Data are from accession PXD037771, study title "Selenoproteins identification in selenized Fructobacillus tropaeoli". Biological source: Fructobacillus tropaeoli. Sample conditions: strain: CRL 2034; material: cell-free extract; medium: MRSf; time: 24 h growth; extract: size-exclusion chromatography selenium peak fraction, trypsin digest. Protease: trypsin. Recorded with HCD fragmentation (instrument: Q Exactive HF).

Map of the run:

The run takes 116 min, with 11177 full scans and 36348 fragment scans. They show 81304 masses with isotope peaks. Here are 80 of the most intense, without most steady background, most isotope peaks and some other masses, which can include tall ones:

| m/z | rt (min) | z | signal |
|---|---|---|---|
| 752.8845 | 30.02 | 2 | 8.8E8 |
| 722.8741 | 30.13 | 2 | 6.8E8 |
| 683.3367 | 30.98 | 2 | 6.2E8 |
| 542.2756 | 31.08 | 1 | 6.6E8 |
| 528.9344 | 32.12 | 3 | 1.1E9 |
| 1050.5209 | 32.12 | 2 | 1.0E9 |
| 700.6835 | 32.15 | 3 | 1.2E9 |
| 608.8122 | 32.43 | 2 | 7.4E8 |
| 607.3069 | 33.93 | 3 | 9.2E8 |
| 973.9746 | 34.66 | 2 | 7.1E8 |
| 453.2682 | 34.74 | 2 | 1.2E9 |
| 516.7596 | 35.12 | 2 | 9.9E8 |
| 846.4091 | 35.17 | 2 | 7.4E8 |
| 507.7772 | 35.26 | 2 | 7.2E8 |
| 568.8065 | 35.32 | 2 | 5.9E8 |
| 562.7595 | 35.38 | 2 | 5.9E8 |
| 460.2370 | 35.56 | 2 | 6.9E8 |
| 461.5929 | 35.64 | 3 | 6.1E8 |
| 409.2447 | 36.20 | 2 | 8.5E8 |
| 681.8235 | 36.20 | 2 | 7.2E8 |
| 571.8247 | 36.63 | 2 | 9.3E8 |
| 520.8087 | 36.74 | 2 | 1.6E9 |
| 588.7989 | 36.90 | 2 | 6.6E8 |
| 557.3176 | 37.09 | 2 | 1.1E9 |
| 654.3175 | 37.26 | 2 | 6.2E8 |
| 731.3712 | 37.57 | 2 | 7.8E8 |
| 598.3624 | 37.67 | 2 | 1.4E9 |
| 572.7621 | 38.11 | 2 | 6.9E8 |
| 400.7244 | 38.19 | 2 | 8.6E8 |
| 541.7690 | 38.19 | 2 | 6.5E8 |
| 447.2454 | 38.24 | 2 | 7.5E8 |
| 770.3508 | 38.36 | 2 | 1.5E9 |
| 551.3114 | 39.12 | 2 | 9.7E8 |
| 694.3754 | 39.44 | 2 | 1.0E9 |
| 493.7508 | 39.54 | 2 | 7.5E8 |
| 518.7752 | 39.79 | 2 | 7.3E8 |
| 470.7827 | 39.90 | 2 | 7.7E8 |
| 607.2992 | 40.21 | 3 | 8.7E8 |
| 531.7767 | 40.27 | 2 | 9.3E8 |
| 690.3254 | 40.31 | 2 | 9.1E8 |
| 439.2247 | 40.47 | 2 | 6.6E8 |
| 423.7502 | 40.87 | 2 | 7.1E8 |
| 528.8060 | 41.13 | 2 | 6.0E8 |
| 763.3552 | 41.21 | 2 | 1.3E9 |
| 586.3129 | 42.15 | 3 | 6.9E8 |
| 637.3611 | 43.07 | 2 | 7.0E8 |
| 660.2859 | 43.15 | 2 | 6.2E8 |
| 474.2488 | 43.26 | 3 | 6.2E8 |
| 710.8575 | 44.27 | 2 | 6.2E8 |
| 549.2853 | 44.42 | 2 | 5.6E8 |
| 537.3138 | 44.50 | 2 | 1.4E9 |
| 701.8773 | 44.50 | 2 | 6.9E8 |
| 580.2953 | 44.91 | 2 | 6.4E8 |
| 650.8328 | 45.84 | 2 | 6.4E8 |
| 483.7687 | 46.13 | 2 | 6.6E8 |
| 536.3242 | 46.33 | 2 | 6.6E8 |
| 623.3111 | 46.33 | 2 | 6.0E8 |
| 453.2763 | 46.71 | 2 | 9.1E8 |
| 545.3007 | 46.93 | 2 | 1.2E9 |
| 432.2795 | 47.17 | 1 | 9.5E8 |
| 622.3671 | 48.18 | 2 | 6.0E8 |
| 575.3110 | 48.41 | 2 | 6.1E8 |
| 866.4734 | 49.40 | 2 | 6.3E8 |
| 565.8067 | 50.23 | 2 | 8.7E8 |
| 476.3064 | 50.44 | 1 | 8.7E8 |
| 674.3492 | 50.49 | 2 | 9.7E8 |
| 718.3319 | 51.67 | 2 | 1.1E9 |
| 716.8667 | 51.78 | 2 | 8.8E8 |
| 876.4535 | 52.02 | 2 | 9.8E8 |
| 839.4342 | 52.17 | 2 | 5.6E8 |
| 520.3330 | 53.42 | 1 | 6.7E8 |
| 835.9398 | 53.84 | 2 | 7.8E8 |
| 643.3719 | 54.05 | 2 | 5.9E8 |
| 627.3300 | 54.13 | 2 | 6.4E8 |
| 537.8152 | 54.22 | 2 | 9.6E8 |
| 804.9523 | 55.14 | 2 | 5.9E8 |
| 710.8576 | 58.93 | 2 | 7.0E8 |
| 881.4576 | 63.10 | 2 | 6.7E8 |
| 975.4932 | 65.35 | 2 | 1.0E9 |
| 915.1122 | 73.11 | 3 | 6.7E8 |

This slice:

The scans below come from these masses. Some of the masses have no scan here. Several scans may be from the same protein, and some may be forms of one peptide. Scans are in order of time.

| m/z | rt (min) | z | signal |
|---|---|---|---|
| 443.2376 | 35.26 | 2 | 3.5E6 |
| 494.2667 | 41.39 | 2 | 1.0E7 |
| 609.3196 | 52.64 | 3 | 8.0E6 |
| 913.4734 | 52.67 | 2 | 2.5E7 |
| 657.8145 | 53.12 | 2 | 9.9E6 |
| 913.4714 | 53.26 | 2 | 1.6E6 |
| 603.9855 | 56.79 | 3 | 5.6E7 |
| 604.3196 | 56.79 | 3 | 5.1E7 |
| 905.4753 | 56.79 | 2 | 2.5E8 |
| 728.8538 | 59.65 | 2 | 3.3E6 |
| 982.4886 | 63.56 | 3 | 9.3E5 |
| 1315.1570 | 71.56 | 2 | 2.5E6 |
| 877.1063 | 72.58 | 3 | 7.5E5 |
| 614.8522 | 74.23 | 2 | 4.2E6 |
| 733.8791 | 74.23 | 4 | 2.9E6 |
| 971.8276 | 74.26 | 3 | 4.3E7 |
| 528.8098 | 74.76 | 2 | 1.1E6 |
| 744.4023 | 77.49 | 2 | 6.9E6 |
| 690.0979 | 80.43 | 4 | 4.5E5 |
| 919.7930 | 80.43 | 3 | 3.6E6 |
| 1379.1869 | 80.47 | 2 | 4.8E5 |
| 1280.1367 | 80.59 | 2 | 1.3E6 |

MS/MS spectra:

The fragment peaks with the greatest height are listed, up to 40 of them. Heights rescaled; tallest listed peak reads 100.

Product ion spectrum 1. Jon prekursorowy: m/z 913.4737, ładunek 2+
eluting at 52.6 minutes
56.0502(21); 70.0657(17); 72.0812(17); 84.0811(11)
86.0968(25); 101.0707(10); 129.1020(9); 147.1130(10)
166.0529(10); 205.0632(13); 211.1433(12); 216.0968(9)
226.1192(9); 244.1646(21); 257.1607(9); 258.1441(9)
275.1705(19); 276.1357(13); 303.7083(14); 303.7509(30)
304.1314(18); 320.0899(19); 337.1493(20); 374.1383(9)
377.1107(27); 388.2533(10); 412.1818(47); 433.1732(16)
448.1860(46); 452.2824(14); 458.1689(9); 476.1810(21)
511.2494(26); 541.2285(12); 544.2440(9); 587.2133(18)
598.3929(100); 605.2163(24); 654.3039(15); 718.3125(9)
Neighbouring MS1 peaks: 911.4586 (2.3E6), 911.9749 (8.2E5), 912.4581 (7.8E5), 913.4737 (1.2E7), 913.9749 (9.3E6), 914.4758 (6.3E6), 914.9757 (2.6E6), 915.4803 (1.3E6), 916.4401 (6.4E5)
Interpretation: GDM[Oxidation]GVEIPAENVPLIQK (secure, 99%)
From: Pyruvate kinase (FTRO_0020520, A0A3F3GXP2)
Assignments: 70.0657 is immonium P, 72.0812 is immonium V, 84.0811 is immonium K-NH3, 86.0968 is immonium L/I, 101.0707 is immonium Q, 129.1020 is y1-H2O, 147.1130 is y1, 205.0632 is internal M[Oxidation]G, 211.1433 is internal IP, 257.1607 is y2-H2O, 258.1441 is y2-NH3, 275.1705 is y2, 304.1314 is internal M[Oxidation]GV, 320.0899 is b3, 377.1107 is b4, 388.2533 is y3, 412.1818 is b5-CH4SO, 433.1732 is internal M[Oxidation]GVE, 448.1860 is a5, 452.2824 is internal PLIQ, 458.1689 is b5-H2O, 476.1810 is b5, 511.2494 is internal PAENV, 587.2133 is b6-H2O, 598.3929 is y5, 605.2163 is b6, 654.3039 is b7-CH4SO, 718.3125 is b7

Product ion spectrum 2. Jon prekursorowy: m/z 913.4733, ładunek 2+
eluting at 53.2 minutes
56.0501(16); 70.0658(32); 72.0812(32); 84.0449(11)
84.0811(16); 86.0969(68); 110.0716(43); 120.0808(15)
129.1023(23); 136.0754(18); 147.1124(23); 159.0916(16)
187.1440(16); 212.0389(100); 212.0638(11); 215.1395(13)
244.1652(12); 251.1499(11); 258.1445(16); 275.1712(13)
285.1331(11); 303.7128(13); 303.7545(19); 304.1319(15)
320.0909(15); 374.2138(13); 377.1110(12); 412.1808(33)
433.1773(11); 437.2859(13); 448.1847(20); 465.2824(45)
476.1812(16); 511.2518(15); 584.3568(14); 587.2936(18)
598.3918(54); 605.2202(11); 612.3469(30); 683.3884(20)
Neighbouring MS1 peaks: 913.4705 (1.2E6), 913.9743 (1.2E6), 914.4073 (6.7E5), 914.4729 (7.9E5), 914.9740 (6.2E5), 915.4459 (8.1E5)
Same precursor as scan 1. The peaks in common include that scan's b3, b4, b5, b6, y1, y2 and y5.
Interpretation: GDM[Oxidation]GVEIPAENVPLIQK (probable, 90%)
From: Pyruvate kinase (FTRO_0020520, A0A3F3GXP2)
Assignments: 70.0658 is immonium P, 72.0812 is immonium V, 84.0449 is immonium E-H2O, 84.0811 is immonium K-NH3, 86.0969 is immonium L/I, 129.1023 is y1-H2O, 147.1124 is y1, 258.1445 is y2-NH3, 275.1712 is y2, 304.1319 is internal M[Oxidation]GV, 320.0909 is b3, 377.1110 is b4, 412.1808 is b5-CH4SO, 433.1773 is internal M[Oxidation]GVE, 448.1847 is a5, 476.1812 is b5, 511.2518 is internal PAENV, 598.3918 is y5, 605.2202 is b6

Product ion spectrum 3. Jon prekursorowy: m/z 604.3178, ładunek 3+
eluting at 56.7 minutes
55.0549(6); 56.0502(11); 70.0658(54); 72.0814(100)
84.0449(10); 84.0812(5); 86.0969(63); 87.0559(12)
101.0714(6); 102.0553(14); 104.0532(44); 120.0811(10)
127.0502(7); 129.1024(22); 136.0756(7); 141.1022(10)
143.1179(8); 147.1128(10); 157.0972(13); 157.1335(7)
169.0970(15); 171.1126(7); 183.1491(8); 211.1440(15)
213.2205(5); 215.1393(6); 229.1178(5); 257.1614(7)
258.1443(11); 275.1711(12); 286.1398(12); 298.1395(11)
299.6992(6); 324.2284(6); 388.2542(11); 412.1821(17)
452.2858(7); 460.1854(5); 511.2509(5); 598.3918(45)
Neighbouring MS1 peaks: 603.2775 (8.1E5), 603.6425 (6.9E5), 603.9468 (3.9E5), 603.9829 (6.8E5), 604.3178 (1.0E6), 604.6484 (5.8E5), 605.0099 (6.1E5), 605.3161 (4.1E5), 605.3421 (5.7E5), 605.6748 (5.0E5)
Interpretation: GDMGVEIPAENVPLIQK at M+1 (favoured, 75%)
From: Pyruvate kinase (FTRO_0020520, A0A3F3GXP2), if the peptide is right
Assignments: 70.0658 is immonium P, 72.0814 is immonium V, 84.0449 is immonium E-H2O, 84.0812 is immonium K-NH3, 86.0969 is immonium L/I, 87.0559 is immonium N, 101.0714 is immonium Q, 102.0553 is immonium E, 104.0532 is immonium M, 129.1024 is y1-H2O, 141.1022 is internal PA-CO, 147.1128 is y1, 157.0972 is internal GV, 169.0970 is internal PA, 183.1491 is internal IP-CO, 211.1440 is internal IP, 229.1178 is internal VE, 257.1614 is y2-H2O, 258.1443 is y2-NH3, 275.1711 is y2, 286.1398 is internal GVE, 298.1395 is internal PAE, 299.6992 is y5++, 324.2284 is internal PLI, 388.2542 is y3, 412.1821 is internal PAEN, 452.2858 is internal PLIQ, 460.1854 is b5, 511.2509 is internal PAENV, 598.3918 is y5

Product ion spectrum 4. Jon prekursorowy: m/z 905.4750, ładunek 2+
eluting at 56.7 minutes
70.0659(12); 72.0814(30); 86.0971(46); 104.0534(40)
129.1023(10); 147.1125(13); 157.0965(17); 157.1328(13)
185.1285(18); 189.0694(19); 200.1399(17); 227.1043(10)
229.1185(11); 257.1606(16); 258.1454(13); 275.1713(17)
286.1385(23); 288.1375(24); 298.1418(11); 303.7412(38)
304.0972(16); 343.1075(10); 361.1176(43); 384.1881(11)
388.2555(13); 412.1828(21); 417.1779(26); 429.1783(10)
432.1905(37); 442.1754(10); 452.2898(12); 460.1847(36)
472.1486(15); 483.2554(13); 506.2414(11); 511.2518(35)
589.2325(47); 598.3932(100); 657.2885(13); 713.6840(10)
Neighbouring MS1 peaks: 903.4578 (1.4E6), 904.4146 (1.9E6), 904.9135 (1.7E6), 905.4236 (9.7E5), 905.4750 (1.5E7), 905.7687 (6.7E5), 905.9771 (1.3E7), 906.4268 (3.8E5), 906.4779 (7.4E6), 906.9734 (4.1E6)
Against scan 2, this peptide measures about 16.00 Da lighter. The peaks in common include that scan's y1, y2 and y5. Shifted by that mass: that scan's b3 to 304.0972, b4 to 361.1176, b5 to 460.1847, b6 to 589.2325.
Interpretation: GDMGVEIPAENVPLIQK (secure, 99%)
From: Pyruvate kinase (FTRO_0020520, A0A3F3GXP2)
Assignments: 70.0659 is immonium P, 72.0814 is immonium V, 86.0971 is immonium L/I, 104.0534 is immonium M, 129.1023 is y1-H2O, 147.1125 is y1, 157.0965 is internal GV, 189.0694 is internal MG, 229.1185 is internal VE, 257.1606 is y2-H2O, 258.1454 is y2-NH3, 275.1713 is y2, 286.1385 is internal GVE, 288.1375 is internal MGV, 298.1418 is internal PAE, 304.0972 is b3, 343.1075 is b4-H2O, 361.1176 is b4, 388.2555 is y3, 412.1828 is internal PAEN, 417.1779 is internal MGVE, 432.1905 is a5, 442.1754 is b5-H2O, 452.2898 is internal PLIQ, 460.1847 is b5, 511.2518 is internal PAENV, 589.2325 is b6, 598.3932 is y5

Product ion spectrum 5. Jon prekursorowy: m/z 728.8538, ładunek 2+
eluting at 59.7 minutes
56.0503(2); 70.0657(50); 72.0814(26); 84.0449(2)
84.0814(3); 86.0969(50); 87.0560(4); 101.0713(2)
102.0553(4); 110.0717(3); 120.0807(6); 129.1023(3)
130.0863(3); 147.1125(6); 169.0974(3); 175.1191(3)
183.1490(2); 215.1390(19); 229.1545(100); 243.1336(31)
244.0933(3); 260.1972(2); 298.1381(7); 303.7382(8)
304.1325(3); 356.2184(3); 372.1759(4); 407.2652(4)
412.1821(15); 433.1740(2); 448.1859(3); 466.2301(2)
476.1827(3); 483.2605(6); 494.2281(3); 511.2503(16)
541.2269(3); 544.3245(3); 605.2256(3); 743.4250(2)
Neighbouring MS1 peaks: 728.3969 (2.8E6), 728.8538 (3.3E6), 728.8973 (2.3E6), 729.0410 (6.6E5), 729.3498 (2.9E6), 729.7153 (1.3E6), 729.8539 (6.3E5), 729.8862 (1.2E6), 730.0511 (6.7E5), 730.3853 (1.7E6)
Interpretation: unidentified

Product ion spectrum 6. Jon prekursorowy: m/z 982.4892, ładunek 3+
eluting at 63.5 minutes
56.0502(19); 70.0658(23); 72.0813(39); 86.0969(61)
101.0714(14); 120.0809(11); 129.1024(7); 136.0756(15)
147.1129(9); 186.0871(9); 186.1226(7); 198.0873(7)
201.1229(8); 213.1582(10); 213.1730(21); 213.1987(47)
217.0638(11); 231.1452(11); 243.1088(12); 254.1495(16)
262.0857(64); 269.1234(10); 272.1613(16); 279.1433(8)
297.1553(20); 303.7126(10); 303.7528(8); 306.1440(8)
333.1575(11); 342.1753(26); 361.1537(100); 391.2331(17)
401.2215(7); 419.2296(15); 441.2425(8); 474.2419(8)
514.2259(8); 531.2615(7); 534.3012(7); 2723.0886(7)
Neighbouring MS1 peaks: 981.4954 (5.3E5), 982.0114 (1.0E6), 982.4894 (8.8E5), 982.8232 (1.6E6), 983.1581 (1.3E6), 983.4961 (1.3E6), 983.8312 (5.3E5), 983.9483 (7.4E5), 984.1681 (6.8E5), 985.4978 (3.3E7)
Interpretation: M[Oxidation]NVLGLPVITATQM[Oxidation]LDSMEENPRPTR (outside chance, 30%); alternatively M[Oxidation]NVLGLPVITATQMLDSM[Oxidation]EENPRPTR (outside chance, 30%)
Positional isomers that this scan does not fully resolve.
From: Pyruvate kinase (FTRO_0020520, A0A3F3GXP2), if the peptide is right
Assignments (top candidate): 70.0658 is immonium P, 72.0813 is immonium V, 86.0969 is immonium L/I, 101.0714 is immonium Q, 198.0873 is b2-CH4SO, 213.1582 is internal VL, 262.0857 is b2, 297.1553 is b3-CH4SO, 333.1575 is a3, 361.1537 is b3, 474.2419 is b4, 514.2259 is b5-NH3, 531.2615 is b5

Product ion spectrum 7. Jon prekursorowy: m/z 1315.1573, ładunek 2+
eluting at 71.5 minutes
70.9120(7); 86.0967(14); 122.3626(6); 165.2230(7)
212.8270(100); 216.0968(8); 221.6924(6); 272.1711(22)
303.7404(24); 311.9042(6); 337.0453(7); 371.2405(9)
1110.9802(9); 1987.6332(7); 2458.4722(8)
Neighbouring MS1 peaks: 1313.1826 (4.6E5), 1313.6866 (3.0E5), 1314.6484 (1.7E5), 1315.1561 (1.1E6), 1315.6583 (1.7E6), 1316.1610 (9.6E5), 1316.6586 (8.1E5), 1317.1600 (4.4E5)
Interpretation: IESQEGIDNLDAILEVSDGLM[Oxidation]VPR (uncertain, 60%)
From: Pyruvate kinase (FTRO_0020520, A0A3F3GXP2), if the peptide is right
Assignments: 86.0967 is immonium L/I, 272.1711 is y2, 371.2405 is y3

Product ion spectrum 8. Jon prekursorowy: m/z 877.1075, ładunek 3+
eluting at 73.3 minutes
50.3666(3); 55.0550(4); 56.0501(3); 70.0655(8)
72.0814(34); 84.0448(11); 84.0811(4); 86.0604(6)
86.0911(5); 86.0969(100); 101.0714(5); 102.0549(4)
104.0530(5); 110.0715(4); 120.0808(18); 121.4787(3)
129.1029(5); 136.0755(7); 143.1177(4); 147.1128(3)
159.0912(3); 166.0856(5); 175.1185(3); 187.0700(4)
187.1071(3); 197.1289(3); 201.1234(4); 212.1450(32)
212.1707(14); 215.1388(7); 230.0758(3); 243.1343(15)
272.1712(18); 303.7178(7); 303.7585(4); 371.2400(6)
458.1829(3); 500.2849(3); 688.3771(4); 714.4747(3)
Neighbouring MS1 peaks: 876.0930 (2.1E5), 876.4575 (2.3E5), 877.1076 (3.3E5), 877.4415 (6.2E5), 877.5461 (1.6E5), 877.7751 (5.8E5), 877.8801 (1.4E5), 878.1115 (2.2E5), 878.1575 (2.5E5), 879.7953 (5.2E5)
Interpretation: IESQEGIDNLDAILEVSDGLM[Oxidation]VPR (uncertain, 60%)
From: Pyruvate kinase (FTRO_0020520, A0A3F3GXP2), if the peptide is right
Assignments: 70.0655 is immonium P, 72.0814 is immonium V, 84.0448 is immonium E-H2O, 86.0969 is immonium L/I, 101.0714 is immonium Q, 102.0549 is immonium E, 104.0530 is immonium M, 175.1185 is y1, 187.0700 is internal EG, 187.1071 is internal VS, 197.1289 is internal VP, 215.1388 is a2, 230.0758 is internal DN, 243.1343 is b2, 272.1712 is y2, 371.2400 is y3, 688.3771 is y6

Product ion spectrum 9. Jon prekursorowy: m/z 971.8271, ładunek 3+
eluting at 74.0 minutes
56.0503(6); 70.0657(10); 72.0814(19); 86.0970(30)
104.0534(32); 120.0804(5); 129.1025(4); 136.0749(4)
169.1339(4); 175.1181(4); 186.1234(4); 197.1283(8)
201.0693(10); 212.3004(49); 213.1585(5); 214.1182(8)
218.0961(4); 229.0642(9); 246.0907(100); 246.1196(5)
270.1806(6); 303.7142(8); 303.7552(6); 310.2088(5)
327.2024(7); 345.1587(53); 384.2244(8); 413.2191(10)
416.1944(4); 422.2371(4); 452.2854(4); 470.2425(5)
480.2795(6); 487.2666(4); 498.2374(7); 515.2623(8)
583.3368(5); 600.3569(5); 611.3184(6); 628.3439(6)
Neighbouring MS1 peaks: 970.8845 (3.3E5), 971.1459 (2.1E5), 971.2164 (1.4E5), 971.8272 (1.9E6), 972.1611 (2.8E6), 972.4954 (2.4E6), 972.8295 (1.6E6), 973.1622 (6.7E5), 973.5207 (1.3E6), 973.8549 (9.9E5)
Interpretation: MNVLGLPVITATQMLDSMEENPRPTR (uncertain, 60%)
From: Pyruvate kinase (FTRO_0020520, A0A3F3GXP2), if the peptide is right
Assignments: 70.0657 is immonium P, 72.0814 is immonium V, 86.0970 is immonium L/I, 104.0534 is immonium M, 169.1339 is internal PV-CO, 175.1181 is y1, 186.1234 is internal NV-CO, 197.1283 is internal PV, 213.1585 is internal VL, 214.1182 is internal NV, 218.0961 is a2, 229.0642 is b2-NH3, 246.0907 is b2, 270.1806 is internal VLG, 310.2088 is internal LPV, 327.2024 is internal NVL, 345.1587 is b3, 384.2244 is internal NVLG, 487.2666 is a5, 498.2374 is b5-NH3, 515.2623 is b5, 611.3184 is b6-NH3, 628.3439 is b6

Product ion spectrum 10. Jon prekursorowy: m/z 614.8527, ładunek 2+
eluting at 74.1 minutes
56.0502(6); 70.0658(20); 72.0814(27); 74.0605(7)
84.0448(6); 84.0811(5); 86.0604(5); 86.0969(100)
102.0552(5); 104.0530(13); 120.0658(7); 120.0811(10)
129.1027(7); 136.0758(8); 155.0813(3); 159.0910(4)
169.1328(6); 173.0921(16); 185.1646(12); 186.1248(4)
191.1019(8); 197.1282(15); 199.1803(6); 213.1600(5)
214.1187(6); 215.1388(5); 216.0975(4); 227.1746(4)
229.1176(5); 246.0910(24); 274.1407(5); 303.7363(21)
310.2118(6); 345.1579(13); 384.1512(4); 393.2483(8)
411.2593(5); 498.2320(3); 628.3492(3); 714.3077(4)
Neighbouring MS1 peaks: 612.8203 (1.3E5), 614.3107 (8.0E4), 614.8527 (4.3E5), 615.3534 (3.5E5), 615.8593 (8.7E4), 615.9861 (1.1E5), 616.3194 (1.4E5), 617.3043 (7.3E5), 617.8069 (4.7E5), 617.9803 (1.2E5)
Interpretation: MNVLGLPVITAT (favoured, 75%)
From: Pyruvate kinase (FTRO_0020520, A0A3F3GXP2), if the peptide is right
Assignments: 70.0658 is immonium P, 72.0814 is immonium V, 74.0605 is immonium T, 86.0969 is immonium L/I, 102.0552 is y1-H2O, 104.0530 is immonium M, 120.0658 is y1, 169.1328 is internal PV-CO, 173.0921 is y2-H2O, 185.1646 is internal VL-CO, 186.1248 is internal NV-CO, 191.1019 is y2, 197.1282 is internal PV, 213.1600 is internal VL, 214.1187 is internal NV, 215.1388 is internal IT, 246.0910 is b2, 274.1407 is y3-H2O, 310.2118 is internal LPV, 345.1579 is b3, 411.2593 is internal PVIT, 498.2320 is b5-NH3, 628.3492 is b6

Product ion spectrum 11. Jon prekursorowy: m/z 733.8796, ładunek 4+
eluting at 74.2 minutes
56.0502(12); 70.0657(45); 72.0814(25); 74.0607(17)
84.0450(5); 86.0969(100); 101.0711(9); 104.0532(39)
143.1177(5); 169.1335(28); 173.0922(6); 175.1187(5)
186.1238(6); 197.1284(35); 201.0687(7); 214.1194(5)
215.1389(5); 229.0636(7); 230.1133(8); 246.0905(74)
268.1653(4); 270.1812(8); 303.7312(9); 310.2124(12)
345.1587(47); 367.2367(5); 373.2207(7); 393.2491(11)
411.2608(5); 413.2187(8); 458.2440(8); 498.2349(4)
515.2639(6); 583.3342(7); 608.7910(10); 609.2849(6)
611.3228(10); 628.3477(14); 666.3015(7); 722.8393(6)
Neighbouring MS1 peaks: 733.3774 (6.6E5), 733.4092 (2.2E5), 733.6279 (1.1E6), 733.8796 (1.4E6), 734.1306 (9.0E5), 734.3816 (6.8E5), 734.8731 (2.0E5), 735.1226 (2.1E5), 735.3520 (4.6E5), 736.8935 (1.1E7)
Interpretation: MNVLGLPVITATQM[Oxidation]LDSMEENPRPTR at M+3 (probable, 90%)
From: Pyruvate kinase (FTRO_0020520, A0A3F3GXP2)
Assignments: 70.0657 is immonium P, 72.0814 is immonium V, 74.0607 is immonium T, 84.0450 is immonium E-H2O, 86.0969 is immonium L/I, 101.0711 is immonium Q, 104.0532 is immonium M, 169.1335 is internal PV-CO, 173.0922 is internal TA, 175.1187 is y1, 186.1238 is internal NV-CO, 197.1284 is internal PV, 214.1194 is internal NV, 215.1389 is internal IT, 229.0636 is b2-NH3, 230.1133 is internal TQ, 246.0905 is b2, 268.1653 is internal GLP, 270.1812 is internal VLG, 310.2124 is internal LPV, 345.1587 is b3, 367.2367 is internal GLPV, 373.2207 is y3, 411.2608 is internal PVIT, 458.2440 is b4, 498.2349 is b5-NH3, 515.2639 is b5, 608.7910 is y10++, 611.3228 is b6-NH3, 628.3477 is b6, 666.3015 is y11++, 722.8393 is y12++

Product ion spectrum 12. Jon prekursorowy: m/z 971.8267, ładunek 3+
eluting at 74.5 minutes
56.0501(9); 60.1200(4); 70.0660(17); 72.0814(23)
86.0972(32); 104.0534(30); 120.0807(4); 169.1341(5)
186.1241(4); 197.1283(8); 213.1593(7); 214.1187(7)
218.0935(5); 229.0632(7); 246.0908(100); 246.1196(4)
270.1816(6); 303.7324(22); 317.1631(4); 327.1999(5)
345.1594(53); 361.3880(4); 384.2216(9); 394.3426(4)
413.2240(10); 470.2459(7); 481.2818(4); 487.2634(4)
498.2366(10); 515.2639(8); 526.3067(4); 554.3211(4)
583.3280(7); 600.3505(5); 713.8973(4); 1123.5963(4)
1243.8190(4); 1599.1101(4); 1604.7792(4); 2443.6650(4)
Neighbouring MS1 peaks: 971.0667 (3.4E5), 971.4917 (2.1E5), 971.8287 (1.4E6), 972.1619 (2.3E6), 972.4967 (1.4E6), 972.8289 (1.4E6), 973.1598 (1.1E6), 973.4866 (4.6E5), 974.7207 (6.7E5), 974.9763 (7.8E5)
Interpretation: MNVLGLPVITATQMLDSMEENPRPTR (uncertain, 60%)
From: Pyruvate kinase (FTRO_0020520, A0A3F3GXP2), if the peptide is right
Assignments: 70.0660 is immonium P, 72.0814 is immonium V, 86.0972 is immonium L/I, 104.0534 is immonium M, 169.1341 is internal PV-CO, 186.1241 is internal NV-CO, 197.1283 is internal PV, 213.1593 is internal VL, 214.1187 is internal NV, 218.0935 is a2, 229.0632 is b2-NH3, 246.0908 is b2, 270.1816 is internal VLG, 317.1631 is a3, 327.1999 is internal NVL, 345.1594 is b3, 384.2216 is internal NVLG, 498.2366 is b5-NH3, 515.2639 is b5

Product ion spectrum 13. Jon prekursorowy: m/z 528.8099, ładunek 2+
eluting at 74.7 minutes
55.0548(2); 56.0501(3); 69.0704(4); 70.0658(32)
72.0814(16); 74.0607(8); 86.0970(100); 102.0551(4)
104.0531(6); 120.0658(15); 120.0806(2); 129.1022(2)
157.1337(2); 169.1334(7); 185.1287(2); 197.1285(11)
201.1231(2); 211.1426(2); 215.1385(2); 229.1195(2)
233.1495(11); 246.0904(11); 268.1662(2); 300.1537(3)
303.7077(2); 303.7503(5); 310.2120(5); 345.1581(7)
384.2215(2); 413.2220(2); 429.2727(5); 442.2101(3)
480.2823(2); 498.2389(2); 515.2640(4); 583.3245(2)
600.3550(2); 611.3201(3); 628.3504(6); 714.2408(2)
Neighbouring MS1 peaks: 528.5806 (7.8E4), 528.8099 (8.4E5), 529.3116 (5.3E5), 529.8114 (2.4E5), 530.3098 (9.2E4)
Interpretation: MNVLGLPVIT (secure, 99%)
From: Pyruvate kinase (FTRO_0020520, A0A3F3GXP2)
Assignments: 70.0658 is immonium P, 72.0814 is immonium V, 74.0607 is immonium T, 86.0970 is immonium L/I, 102.0551 is y1-H2O, 104.0531 is immonium M, 120.0658 is y1, 169.1334 is internal PV-CO, 197.1285 is internal PV, 211.1426 is internal LP, 215.1385 is y2-H2O, 233.1495 is y2, 246.0904 is b2, 268.1662 is internal GLP, 310.2120 is internal LPV, 345.1581 is b3, 384.2215 is internal NVLG, 429.2727 is y4, 498.2389 is b5-NH3, 515.2640 is b5, 600.3550 is a6, 611.3201 is b6-NH3, 628.3504 is b6

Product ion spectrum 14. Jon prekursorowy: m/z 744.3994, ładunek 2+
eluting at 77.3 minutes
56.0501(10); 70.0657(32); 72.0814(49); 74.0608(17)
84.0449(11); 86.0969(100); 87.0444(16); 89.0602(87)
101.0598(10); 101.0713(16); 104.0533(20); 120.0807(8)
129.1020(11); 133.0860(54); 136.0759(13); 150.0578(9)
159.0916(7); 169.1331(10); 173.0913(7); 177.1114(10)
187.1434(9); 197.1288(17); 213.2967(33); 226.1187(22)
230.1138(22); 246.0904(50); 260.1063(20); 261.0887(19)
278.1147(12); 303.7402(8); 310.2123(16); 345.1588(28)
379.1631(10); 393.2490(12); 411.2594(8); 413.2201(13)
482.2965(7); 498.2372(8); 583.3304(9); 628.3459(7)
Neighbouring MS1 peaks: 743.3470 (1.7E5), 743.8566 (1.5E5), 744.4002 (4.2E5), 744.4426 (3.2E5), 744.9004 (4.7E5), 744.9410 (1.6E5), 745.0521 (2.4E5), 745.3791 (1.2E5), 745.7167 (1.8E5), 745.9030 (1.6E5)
Relative to scan 13, this peptide measures about 431.18 Da heavier. Shared peaks include scan 13's b2, b3 and b6.
Interpretation: MNVLGLPVITATQM (probable, 85%)
From: Pyruvate kinase (FTRO_0020520, A0A3F3GXP2)
Assignments: 70.0657 is immonium P, 72.0814 is immonium V, 74.0608 is immonium T, 84.0449 is immonium Q-NH3, 86.0969 is immonium L/I, 101.0713 is immonium Q, 104.0533 is immonium M, 150.0578 is y1, 169.1331 is internal PV-CO, 173.0913 is internal TA, 197.1288 is internal PV, 230.1138 is internal TQ, 246.0904 is b2, 260.1063 is y2-H2O, 261.0887 is y2-NH3, 278.1147 is y2, 310.2123 is internal LPV, 345.1588 is b3, 379.1631 is y3, 411.2594 is internal PVIT, 482.2965 is internal PVITA, 498.2372 is b5-NH3, 628.3459 is b6

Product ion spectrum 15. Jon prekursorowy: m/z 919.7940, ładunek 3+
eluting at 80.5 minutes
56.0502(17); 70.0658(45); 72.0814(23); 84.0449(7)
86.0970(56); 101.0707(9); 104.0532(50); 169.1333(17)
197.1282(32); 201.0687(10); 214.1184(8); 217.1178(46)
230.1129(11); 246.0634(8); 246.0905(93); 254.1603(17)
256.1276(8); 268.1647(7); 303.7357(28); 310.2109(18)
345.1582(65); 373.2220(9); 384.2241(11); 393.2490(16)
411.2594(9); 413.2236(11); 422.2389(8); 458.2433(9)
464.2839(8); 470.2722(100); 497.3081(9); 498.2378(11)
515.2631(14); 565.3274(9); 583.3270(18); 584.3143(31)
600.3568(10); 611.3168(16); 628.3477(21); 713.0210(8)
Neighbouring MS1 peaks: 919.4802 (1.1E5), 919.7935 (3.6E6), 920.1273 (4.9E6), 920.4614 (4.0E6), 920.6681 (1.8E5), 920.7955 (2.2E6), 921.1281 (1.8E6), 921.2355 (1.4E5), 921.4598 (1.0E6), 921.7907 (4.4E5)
Against scan 14, this peptide measures about 1269.58 Da heavier. The peaks in common include scan 14's b2, b3 and b6.
Interpretation: MNVLGLPVITATQMLDSMEENPRPT (probable, 90%)
From: Pyruvate kinase (FTRO_0020520, A0A3F3GXP2)
Assignments: 70.0658 is immonium P, 72.0814 is immonium V, 84.0449 is immonium E-H2O, 86.0970 is immonium L/I, 101.0707 is immonium Q, 104.0532 is immonium M, 169.1333 is internal PV-CO, 197.1282 is internal PV, 214.1184 is internal NV, 217.1178 is y2, 230.1129 is internal TQ, 246.0905 is b2, 254.1603 is internal PR, 268.1647 is internal GLP, 310.2109 is internal LPV, 345.1582 is b3, 373.2220 is y3, 384.2241 is internal NVLG, 411.2594 is internal PVIT, 458.2433 is b4, 470.2722 is y4, 498.2378 is b5-NH3, 515.2631 is b5, 584.3143 is y5, 600.3568 is a6, 611.3168 is b6-NH3, 628.3477 is b6

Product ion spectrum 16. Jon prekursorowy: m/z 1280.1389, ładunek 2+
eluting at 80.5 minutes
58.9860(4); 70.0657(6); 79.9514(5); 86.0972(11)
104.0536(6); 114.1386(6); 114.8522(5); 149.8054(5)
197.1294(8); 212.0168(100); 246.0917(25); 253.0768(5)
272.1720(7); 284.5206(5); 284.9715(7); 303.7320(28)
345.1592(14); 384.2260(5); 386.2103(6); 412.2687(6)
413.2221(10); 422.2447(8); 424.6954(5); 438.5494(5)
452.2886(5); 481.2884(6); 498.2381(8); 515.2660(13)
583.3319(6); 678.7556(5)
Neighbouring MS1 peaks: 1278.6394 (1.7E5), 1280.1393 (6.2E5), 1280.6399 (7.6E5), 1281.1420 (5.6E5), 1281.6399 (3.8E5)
Relative to scan 15, the neutral mass is about 198.10 Da lighter. Shared peaks include scan 15's b2, b3 and b5. Shifted by that mass: that scan's y4 to 272.1720 (y2 here), y5 to 386.2103 (y3 here).
Interpretation: MNVLGLPVITATQMLDSMEENPR (uncertain, 60%)
From: Pyruvate kinase (FTRO_0020520, A0A3F3GXP2), if the peptide is right
Assignments: 70.0657 is immonium P, 86.0972 is immonium L/I, 104.0536 is immonium M, 246.0917 is b2, 272.1720 is y2, 345.1592 is b3, 384.2260 is internal NVLG, 386.2103 is y3, 498.2381 is b5-NH3, 515.2660 is b5

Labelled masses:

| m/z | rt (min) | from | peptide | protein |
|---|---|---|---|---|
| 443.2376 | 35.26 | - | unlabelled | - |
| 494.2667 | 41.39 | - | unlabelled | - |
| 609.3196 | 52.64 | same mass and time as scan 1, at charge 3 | GDM[Oxidation]GVEIPAENVPLIQK | Pyruvate kinase (A0A3F3GXP2) |
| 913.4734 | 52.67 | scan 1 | GDM[Oxidation]GVEIPAENVPLIQK | Pyruvate kinase (A0A3F3GXP2) |
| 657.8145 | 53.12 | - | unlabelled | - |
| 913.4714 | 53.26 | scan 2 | GDM[Oxidation]GVEIPAENVPLIQK | Pyruvate kinase (A0A3F3GXP2) |
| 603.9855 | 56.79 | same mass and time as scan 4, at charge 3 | GDMGVEIPAENVPLIQK | Pyruvate kinase (A0A3F3GXP2) |
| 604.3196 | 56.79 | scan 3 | GDMGVEIPAENVPLIQK at M+1 (uncertain) | Pyruvate kinase (A0A3F3GXP2), if the peptide is right |
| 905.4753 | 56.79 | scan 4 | GDMGVEIPAENVPLIQK | Pyruvate kinase (A0A3F3GXP2) |
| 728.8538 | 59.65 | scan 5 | unlabelled | - |
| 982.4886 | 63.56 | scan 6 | M[Oxidation]NVLGLPVITATQM[Oxidation]LDSMEENPRPTR (only a guess) | Pyruvate kinase (A0A3F3GXP2), if the peptide is right |
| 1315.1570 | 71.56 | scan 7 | IESQEGIDNLDAILEVSDGLM[Oxidation]VPR (uncertain) | Pyruvate kinase (A0A3F3GXP2), if the peptide is right |
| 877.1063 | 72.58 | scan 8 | IESQEGIDNLDAILEVSDGLM[Oxidation]VPR (uncertain) | Pyruvate kinase (A0A3F3GXP2), if the peptide is right |
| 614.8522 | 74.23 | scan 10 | MNVLGLPVITAT (uncertain) | Pyruvate kinase (A0A3F3GXP2), if the peptide is right |
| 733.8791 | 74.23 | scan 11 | MNVLGLPVITATQM[Oxidation]LDSMEENPRPTR at M+3 | Pyruvate kinase (A0A3F3GXP2) |
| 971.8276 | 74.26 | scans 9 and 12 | MNVLGLPVITATQMLDSMEENPRPTR (uncertain) | Pyruvate kinase (A0A3F3GXP2), if the peptide is right |
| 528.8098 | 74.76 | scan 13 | MNVLGLPVIT | Pyruvate kinase (A0A3F3GXP2) |
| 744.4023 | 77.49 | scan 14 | MNVLGLPVITATQM | Pyruvate kinase (A0A3F3GXP2) |
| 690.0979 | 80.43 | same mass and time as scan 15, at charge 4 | MNVLGLPVITATQMLDSMEENPRPT | Pyruvate kinase (A0A3F3GXP2) |
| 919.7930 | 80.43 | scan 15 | MNVLGLPVITATQMLDSMEENPRPT | Pyruvate kinase (A0A3F3GXP2) |
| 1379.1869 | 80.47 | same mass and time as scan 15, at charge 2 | MNVLGLPVITATQMLDSMEENPRPT | Pyruvate kinase (A0A3F3GXP2) |
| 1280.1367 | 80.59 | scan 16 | MNVLGLPVITATQMLDSMEENPR (uncertain) | Pyruvate kinase (A0A3F3GXP2), if the peptide is right |

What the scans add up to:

- Scans 1, 2, 4, 11, 13, 14 and 15: 5 peptides of Pyruvate kinase (FTRO_0020520, A0A3F3GXP2). These scans cover residues 246-262 and 268-293 of its 472 residues. Scans 3, 6, 7, 8, 9, 10, 12 and 16 may belong here too.